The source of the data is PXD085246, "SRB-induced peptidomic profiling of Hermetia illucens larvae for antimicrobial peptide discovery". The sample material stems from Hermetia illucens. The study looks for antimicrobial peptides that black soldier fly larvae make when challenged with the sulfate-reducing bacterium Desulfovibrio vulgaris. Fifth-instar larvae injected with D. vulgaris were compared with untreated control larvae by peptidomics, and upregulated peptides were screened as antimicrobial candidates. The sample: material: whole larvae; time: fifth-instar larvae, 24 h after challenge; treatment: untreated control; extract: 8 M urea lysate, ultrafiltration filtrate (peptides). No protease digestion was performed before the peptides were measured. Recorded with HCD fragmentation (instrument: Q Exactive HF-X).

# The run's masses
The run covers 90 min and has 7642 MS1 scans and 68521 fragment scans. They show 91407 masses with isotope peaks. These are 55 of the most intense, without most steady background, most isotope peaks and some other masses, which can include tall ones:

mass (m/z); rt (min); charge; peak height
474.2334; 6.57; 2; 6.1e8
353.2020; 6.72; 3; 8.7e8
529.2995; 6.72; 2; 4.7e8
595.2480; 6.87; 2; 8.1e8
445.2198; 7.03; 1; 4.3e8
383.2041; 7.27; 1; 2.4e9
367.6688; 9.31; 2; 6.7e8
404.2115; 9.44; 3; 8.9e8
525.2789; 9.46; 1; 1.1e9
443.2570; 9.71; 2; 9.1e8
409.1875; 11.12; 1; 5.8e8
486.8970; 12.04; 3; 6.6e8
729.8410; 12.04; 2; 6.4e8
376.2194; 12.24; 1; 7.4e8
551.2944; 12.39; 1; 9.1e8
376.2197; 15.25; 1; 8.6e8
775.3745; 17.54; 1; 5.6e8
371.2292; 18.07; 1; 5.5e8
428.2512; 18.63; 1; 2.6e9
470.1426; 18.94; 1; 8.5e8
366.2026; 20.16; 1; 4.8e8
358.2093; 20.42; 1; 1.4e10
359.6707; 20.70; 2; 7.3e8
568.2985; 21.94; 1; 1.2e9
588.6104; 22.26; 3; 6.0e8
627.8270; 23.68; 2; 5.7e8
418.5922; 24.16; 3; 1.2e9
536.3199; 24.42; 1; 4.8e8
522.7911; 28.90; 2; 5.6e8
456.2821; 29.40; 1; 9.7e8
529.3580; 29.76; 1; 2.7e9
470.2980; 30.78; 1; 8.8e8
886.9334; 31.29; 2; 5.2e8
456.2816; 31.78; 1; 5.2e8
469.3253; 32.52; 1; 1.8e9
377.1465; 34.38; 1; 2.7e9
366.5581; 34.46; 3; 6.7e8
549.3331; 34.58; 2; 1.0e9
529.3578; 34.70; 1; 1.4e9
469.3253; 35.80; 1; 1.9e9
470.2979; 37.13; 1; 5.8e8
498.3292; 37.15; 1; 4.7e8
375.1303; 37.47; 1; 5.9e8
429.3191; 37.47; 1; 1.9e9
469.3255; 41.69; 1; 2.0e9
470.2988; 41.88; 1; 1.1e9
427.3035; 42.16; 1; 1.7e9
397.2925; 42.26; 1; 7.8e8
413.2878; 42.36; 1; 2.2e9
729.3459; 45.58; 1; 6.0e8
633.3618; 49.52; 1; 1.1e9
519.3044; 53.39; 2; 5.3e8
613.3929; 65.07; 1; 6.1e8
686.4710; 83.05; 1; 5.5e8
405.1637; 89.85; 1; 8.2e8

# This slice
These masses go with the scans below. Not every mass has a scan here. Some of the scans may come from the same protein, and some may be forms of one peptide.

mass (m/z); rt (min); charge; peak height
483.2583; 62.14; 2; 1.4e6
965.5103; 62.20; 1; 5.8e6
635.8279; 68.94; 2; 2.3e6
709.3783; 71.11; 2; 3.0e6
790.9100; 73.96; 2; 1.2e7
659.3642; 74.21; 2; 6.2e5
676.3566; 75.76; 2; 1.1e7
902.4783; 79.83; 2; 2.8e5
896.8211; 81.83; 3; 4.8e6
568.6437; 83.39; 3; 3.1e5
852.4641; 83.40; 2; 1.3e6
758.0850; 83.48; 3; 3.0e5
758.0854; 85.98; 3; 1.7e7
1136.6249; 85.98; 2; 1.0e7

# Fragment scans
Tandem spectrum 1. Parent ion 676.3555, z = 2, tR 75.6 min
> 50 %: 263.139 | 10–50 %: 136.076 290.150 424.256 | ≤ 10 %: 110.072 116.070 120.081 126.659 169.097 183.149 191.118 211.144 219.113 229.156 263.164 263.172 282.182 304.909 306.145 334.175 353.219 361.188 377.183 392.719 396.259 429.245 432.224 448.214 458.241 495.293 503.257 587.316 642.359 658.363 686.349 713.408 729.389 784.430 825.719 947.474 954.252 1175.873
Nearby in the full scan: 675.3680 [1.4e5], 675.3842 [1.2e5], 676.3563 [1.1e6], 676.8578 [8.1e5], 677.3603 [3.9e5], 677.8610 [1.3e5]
First choice: FAAAPLAAAYAAPF (firm)
Peaks accounted for:
ion	m/z
y2	263.139
y3	334.175
b2	219.113
b3	290.150
b4	361.188
b5	458.241
b7	642.359
b9	784.430
a2	191.118
internal AP	169.097
internal PL-CO	183.149
internal PL	211.144
internal APL	282.182
internal AAY	306.145
internal AAPL	353.219
internal AAAY	377.183
internal PLAAA	424.256
internal PLAAAY	587.316
immonium F	120.081
immonium Y	136.076

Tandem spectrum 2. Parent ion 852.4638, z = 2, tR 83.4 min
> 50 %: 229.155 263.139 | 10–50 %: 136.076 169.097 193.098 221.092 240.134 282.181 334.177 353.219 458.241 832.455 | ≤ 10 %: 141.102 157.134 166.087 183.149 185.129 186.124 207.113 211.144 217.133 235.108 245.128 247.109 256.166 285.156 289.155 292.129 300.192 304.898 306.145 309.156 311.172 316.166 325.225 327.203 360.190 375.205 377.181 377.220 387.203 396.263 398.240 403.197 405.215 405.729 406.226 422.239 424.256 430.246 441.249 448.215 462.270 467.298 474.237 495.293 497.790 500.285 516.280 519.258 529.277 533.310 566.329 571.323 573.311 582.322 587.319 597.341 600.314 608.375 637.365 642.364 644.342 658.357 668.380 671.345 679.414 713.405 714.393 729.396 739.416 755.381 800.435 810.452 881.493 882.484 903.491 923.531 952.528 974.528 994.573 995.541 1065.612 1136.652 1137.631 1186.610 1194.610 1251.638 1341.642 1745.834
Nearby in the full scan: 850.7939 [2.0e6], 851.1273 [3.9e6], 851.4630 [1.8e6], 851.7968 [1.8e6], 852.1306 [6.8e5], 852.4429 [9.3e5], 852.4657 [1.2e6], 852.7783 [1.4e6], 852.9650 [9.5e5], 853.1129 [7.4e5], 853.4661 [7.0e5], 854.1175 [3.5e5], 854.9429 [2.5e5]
Against scan 1, this peptide measures about 352.22 Da heavier. Shared peaks include that scan's y2 and y3. Moved by the same mass: scan 1's b2 to 571.323 (b6 here), b3 to 642.364 (b7 here), b4 to 713.405 (b8 here), b5 to 810.452 (b9 here), b7 to 994.573 (b11 here).
First choice: IAAPFAAAPLAAAYAAPF (firm)
Peaks accounted for:
ion	m/z
y1	166.087
y2	263.139
y3	334.177
y4	405.215
b2	185.129
b3	256.166
b4	353.219
b5	500.285
b6	571.323
b7	642.364
b8	713.405
b9	810.452
b10	923.531
b11	994.573
b12	1065.612
b13	1136.652
y2-H2O	245.128
y3-H2O	316.166
y4-H2O	387.203
a2	157.134
a4	325.225
internal AAP	240.134
internal APL	282.181
internal AAY	306.145
internal AAAP	311.172
internal LAAA	327.203
internal AAAY	377.181
internal YAAP	403.197
internal PLAAA	424.256
internal PFAAA	458.241
internal PLAAAY	587.319
immonium Y	136.076

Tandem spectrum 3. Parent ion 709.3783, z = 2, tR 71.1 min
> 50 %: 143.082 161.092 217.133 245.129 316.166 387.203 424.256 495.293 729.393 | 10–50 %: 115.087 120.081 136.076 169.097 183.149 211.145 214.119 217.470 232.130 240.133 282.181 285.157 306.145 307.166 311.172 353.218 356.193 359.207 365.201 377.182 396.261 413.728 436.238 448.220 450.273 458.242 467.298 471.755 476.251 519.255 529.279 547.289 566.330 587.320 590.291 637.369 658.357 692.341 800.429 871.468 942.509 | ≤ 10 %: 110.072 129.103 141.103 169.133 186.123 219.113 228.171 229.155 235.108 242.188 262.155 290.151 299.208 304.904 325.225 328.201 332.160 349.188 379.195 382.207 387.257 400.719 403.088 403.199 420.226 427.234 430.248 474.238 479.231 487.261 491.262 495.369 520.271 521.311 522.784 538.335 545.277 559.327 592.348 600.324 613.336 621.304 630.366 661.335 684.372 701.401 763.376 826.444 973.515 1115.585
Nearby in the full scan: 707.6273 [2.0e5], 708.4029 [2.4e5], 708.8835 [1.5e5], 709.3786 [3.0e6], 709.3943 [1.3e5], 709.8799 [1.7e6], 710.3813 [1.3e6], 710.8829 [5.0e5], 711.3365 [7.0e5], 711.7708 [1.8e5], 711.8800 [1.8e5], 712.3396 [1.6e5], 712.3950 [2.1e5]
First choice: AAAPLAAAYAAPFAAA (firm)
Peaks accounted for:
ion	m/z
y2	161.092
y3	232.130
y4	379.195
y5	476.251
y6	547.289
b2	143.082
b3	214.119
b4	311.172
b5	424.256
b6	495.293
b7	566.330
b8	637.369
b9	800.429
b10	871.468
b11	942.509
a2	115.087
a3	186.123
a5	396.261
a6	467.298
a7	538.335
internal AAP	240.133
internal APL	282.181
internal FAA	290.151
internal AAY	306.145
internal APF	316.166
internal AAPL	353.218
internal AAAY	377.182
internal AAPF	387.203
internal YAAP	403.199
internal PLAAAY	587.320
immonium F	120.081
immonium Y	136.076

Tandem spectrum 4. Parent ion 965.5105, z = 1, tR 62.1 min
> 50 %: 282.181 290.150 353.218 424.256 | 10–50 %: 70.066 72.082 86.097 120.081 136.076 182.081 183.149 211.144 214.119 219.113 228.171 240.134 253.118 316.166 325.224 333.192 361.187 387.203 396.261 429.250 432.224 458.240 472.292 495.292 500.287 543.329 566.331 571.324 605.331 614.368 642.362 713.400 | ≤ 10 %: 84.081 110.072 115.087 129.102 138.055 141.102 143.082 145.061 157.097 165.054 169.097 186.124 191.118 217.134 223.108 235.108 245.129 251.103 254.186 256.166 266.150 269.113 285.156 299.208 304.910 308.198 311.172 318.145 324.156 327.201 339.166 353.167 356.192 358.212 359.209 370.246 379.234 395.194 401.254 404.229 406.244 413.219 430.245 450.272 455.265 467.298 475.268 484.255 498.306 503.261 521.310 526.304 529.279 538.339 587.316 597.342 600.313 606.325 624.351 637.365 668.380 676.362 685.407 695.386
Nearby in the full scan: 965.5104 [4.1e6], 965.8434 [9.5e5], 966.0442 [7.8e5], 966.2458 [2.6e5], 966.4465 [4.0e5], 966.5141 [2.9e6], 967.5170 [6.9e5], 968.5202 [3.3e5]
Against scan 1, this peptide measures about 386.19 Da lighter. The peaks in common include that scan's b2, b3, b4, b5 and b7.
First choice: FAAAPLAAAY (firm)
Peaks accounted for:
ion	m/z
y1	182.081
y2	253.118
y3	324.156
y4	395.194
y6	605.331
y7	676.362
b2	219.113
b3	290.150
b4	361.187
b5	458.240
b6	571.324
b7	642.362
b8	713.400
y2-H2O	235.108
b7-H2O	624.351
b8-H2O	695.386
a2	191.118
a4	333.192
a5	430.245
a6	543.329
a7	614.368
a8	685.407
internal AAA	214.119
internal AAP	240.134
internal LAA	256.166
internal APL	282.181
internal AAAP	311.172
internal LAAA	327.201
internal AAPL	353.218
internal PLAAA	424.256
immonium P	70.066
immonium L/I	86.097
immonium F	120.081
immonium Y	136.076

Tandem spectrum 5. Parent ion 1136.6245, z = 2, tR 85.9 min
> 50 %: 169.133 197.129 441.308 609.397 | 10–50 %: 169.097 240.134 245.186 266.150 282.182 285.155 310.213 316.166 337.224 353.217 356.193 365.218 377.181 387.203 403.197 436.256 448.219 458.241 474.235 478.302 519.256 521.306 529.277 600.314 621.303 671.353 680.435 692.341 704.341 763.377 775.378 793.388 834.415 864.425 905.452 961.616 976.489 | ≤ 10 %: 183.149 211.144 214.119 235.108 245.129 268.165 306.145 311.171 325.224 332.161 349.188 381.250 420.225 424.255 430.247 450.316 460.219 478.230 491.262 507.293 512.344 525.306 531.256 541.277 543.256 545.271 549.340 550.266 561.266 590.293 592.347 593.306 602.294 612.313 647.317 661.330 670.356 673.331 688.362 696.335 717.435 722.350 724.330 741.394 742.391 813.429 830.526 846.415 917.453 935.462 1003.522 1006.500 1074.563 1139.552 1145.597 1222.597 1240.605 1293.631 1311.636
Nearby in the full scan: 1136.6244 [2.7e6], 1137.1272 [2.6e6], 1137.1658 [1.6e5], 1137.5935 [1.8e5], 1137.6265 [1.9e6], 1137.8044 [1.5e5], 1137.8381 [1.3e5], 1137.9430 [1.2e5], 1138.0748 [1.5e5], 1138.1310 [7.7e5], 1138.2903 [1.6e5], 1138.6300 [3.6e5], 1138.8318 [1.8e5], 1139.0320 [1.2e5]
First choice: AAAYAAPFAAAYTAPIAAPAPVLL (firm)
Peaks accounted for:
ion	m/z
y2	245.186
y4	441.308
y5	512.344
y6	609.397
y7	680.435
y10	961.616
b3	214.119
b4	377.181
b5	448.219
b6	519.256
b8	763.377
b9	834.415
b10	905.452
b11	976.489
b12	1139.552
b13	1240.605
b14	1311.636
b13-H2O	1222.597
b14-H2O	1293.631
a4	349.188
a5	420.225
a6	491.262
internal AAP	240.134
internal PAP	266.150
internal APV	268.165
internal API	282.182
internal AAY	306.145
internal PVL	310.213
internal AAPA	311.171
internal APF	316.166
internal APIA	353.217
internal PAPV	365.218
internal APVL	381.250
internal AAPF	387.203
internal YAAP	403.197
internal PFAAA	458.241
internal PAPVL	478.302
internal PIAAPA	521.306
internal PFAAAY	621.303

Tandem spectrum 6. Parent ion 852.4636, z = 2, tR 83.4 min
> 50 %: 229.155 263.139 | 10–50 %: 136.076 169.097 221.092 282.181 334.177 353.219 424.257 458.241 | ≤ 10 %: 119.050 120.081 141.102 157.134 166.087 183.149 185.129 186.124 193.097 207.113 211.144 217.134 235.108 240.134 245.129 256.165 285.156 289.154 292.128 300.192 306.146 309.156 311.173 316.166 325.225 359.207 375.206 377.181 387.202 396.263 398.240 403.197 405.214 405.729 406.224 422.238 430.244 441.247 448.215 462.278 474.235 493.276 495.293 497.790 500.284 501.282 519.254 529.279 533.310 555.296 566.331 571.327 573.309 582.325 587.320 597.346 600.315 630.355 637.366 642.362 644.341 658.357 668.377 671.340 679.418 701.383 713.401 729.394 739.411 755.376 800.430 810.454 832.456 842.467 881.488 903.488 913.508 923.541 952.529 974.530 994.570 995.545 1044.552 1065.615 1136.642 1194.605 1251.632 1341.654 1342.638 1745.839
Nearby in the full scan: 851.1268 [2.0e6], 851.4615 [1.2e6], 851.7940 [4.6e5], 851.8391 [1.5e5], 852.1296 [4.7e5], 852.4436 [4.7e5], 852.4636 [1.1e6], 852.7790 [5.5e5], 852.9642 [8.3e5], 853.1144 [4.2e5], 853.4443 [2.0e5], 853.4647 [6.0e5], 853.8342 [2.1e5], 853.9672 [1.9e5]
Same precursor as scan 2 and at about the same time. The peaks in common include that scan's b10, b11, b12, b13, y1, y2, y3 and y4.
First choice: IAAPFAAAPLAAAYAAPF (firm)
Peaks accounted for:
ion	m/z
y1	166.087
y2	263.139
y3	334.177
y4	405.214
b2	185.129
b3	256.165
b4	353.219
b5	500.284
b6	571.327
b7	642.362
b8	713.401
b9	810.454
b10	923.541
b11	994.570
b12	1065.615
b13	1136.642
y2-H2O	245.129
y3-H2O	316.166
y4-H2O	387.202
a2	157.134
a4	325.225
internal AAP	240.134
internal APL	282.181
internal AAY	306.146
internal AAAP	311.173
internal AAAY	377.181
internal YAAP	403.197
internal PLAAA	424.257
internal PFAAA	458.241
internal PFAAAP	555.296
internal PLAAAY	587.320
immonium F	120.081
immonium Y	136.076

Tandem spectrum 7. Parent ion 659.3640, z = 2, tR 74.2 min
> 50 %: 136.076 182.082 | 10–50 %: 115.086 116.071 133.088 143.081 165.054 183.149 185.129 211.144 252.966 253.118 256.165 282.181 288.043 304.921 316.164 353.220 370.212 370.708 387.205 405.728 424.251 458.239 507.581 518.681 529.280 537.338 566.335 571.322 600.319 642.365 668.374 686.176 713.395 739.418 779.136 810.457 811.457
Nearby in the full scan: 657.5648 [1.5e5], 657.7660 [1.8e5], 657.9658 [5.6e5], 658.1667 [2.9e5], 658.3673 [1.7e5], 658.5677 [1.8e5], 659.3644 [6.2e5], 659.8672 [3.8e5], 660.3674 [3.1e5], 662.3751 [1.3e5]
Compared with scan 4, the neutral mass is about 352.21 Da heavier. The peaks in common include scan 4's y1 and y2. Moved by the same mass: scan 4's b2 to 571.322 (b6 here), b3 to 642.365 (b7 here), b4 to 713.395 (b8 here), b5 to 810.457 (b9 here).
First choice: IAAPFAAAPLAAAY (firm)
Peaks accounted for:
ion	m/z
y1	182.082
y2	253.118
b2	185.129
b3	256.165
b4	353.220
b6	571.322
b7	642.365
b8	713.395
b9	810.457
internal AA-CO	115.086
internal AA	143.081
internal PL-CO	183.149
internal PL	211.144
internal APL	282.181
internal APF	316.164
internal AAPF	387.205
internal PFAAA	458.239
immonium Y	136.076
b9 isotope	811.457

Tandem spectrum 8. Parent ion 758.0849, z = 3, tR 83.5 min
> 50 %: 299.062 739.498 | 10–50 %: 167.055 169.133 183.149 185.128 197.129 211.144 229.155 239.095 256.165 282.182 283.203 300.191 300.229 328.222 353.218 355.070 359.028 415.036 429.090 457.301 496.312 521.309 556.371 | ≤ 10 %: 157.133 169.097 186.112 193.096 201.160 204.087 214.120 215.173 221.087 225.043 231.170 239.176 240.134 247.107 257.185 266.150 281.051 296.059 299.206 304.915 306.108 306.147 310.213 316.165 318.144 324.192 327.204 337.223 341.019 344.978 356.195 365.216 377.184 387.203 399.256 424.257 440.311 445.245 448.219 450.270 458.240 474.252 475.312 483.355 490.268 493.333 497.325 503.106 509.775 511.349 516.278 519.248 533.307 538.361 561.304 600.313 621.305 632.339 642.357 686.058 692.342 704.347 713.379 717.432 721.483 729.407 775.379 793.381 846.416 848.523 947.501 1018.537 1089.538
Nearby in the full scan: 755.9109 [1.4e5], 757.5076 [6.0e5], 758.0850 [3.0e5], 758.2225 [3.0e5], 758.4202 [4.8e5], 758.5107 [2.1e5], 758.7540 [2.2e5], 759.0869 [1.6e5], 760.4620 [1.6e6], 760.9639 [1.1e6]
First choice: LAAAYAAPFAAAYTAPIAAPAPVL (good)
Peaks accounted for:
ion	m/z
y2	231.170
y3	328.222
y4	399.256
y5	496.312
y9	848.523
b2	185.128
b3	256.165
b4	327.204
b5	490.268
b6	561.304
b7	632.339
b10	947.501
b11	1018.537
y3-H2O	310.213
a2	157.133
a4	299.206
a6	533.307

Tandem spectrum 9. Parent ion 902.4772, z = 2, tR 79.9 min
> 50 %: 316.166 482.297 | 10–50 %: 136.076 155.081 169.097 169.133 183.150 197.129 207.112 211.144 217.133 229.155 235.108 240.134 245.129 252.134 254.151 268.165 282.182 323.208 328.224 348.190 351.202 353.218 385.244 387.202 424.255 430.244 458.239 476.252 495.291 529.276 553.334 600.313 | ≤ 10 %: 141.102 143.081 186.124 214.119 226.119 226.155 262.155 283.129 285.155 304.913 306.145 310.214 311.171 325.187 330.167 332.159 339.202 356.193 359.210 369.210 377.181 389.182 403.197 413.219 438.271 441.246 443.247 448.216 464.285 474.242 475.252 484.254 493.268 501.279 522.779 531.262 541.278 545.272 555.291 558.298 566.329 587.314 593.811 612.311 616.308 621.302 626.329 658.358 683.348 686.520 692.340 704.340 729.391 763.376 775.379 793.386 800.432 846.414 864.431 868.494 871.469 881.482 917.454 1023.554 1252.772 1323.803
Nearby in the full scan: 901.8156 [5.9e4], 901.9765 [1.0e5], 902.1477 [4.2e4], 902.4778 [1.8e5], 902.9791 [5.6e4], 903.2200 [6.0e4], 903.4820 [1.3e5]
Compared with scan 3, the neutral mass is about 386.20 Da heavier. The peaks in common include scan 3's b2 and y5. Shifted by that mass: scan 3's b3 to 600.313 (b7 here), b6 to 881.482 (b10 here), b8 to 1023.554 (b12 here).
First choice: AAPFAAAPLAAAYAAPFAAA (fair)
Peaks accounted for:
ion	m/z
y5	476.252
b2	143.081
b3	240.134
b4	387.202
b5	458.239
b6	529.276
b7	600.313
b10	881.482
b12	1023.554
y3-H2O	214.119
a4	359.210
a5	430.244
a6	501.279
immonium Y	136.076

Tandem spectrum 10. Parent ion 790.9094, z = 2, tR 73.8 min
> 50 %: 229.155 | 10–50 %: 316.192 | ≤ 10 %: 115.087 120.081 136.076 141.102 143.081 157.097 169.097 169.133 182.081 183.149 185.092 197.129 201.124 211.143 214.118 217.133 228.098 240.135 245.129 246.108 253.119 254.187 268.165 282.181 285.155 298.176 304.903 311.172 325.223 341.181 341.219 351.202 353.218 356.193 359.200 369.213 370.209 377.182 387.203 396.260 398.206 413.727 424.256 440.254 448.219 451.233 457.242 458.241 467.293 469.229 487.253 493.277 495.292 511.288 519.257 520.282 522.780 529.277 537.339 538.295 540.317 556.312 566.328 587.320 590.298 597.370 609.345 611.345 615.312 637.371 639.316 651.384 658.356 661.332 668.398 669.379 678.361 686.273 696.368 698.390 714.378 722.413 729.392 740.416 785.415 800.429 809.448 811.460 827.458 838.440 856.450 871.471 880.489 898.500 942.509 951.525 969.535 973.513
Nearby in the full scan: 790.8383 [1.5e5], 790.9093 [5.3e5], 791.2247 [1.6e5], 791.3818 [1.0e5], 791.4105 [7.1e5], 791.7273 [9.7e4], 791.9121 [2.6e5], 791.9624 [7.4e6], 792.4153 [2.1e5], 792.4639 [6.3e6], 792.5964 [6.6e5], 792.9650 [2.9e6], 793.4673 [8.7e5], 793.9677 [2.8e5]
Against scan 3, the neutral mass is about 163.06 Da heavier. Shared peaks include that scan's b4, b5, b6, b7, b8, b9, b10 and b11. Moved by the same mass: scan 3's y5 to 639.316 (y6 here).
First choice: AAAPLAAAYAAPFAAAY (firm)
Peaks accounted for:
ion	m/z
y1	182.081
y2	253.119
y6	639.316
b2	143.081
b3	214.118
b4	311.172
b5	424.256
b6	495.292
b7	566.328
b8	637.371
b9	800.429
b10	871.471
b11	942.509
y4-H2O	377.182
a2	115.087
a5	396.260
immonium F	120.081
immonium Y	136.076

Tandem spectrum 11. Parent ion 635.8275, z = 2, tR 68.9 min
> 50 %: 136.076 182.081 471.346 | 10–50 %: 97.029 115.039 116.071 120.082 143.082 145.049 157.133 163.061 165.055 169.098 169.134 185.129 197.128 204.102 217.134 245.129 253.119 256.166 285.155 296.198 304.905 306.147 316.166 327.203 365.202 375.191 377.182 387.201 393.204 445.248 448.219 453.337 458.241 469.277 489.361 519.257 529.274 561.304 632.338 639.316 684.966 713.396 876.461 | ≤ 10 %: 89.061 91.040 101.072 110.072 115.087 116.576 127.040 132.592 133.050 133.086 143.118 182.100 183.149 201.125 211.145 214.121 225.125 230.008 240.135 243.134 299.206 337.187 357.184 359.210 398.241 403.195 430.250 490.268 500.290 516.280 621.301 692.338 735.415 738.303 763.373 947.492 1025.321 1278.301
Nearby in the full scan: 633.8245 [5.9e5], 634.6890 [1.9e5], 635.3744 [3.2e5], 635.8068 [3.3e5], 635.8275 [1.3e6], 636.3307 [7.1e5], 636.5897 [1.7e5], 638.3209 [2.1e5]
Compared with scan 10, this peptide measures about 310.16 Da lighter. The peaks in common include scan 10's y1, y2 and y6. Moved by the same mass: that scan's b6 to 185.129 (b2 here), b7 to 256.166 (b3 here), b8 to 327.203 (b4 here), b9 to 490.268 (b5 here), b10 to 561.304 (b6 here).
First choice: LAAAYAAPFAAAY (firm)
Peaks accounted for:
ion	m/z
y1	182.081
y2	253.119
y6	639.316
b2	185.129
b3	256.166
b4	327.203
b5	490.268
b6	561.304
b7	632.338
b9	876.461
b10	947.492
y3-H2O	306.147
y4-H2O	377.182
a2	157.133
a4	299.206
internal AAA	214.121
internal AAP	240.135
internal APF	316.166
internal AAPF	387.201
internal PFAAA	458.241
immonium F	120.082
immonium Y	136.076

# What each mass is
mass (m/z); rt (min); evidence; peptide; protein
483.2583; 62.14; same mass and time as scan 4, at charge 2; FAAAPLAAAY; Cuticle protein 16.5 (A0A7R8YRB6)
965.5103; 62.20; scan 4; FAAAPLAAAY; Cuticle protein 16.5 (A0A7R8YRB6)
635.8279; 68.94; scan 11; LAAAYAAPFAAAY; Cuticle protein 16.5 (A0A7R8YRB6)
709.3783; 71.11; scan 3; AAAPLAAAYAAPFAAA; Cuticle protein 16.5 (A0A7R8YRB6)
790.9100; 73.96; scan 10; AAAPLAAAYAAPFAAAY; Cuticle protein 16.5 (A0A7R8YRB6)
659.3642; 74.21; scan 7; IAAPFAAAPLAAAY; Cuticle protein 16.5 (A0A7R8YRB6)
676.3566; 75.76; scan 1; FAAAPLAAAYAAPF; Cuticle protein 16.5 (A0A7R8YRB6)
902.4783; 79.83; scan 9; AAPFAAAPLAAAYAAPFAAA (uncertain); Cuticle protein 16.5 (A0A7R8YRB6), if the peptide is right
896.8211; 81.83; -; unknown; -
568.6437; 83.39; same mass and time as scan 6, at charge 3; IAAPFAAAPLAAAYAAPF; Cuticle protein 16.5 (A0A7R8YRB6)
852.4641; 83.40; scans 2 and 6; IAAPFAAAPLAAAYAAPF; Cuticle protein 16.5 (A0A7R8YRB6)
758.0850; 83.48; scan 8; LAAAYAAPFAAAYTAPIAAPAPVL; Cuticle protein 16.5 (A0A7R8YRB6)
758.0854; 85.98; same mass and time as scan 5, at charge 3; AAAYAAPFAAAYTAPIAAPAPVLL; Cuticle protein 16.5 (A0A7R8YRB6)
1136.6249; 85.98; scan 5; AAAYAAPFAAAYTAPIAAPAPVLL; Cuticle protein 16.5 (A0A7R8YRB6)

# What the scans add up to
- Scans 1, 2, 3, 4, 5, 6, 7, 8, 10 and 11: 9 peptides of Cuticle protein 16.5 (HERILL_LOCUS5703, A0A7R8YRB6). These scans cover residues 95-128 of its 129 residues. Scan 9 may belong here too.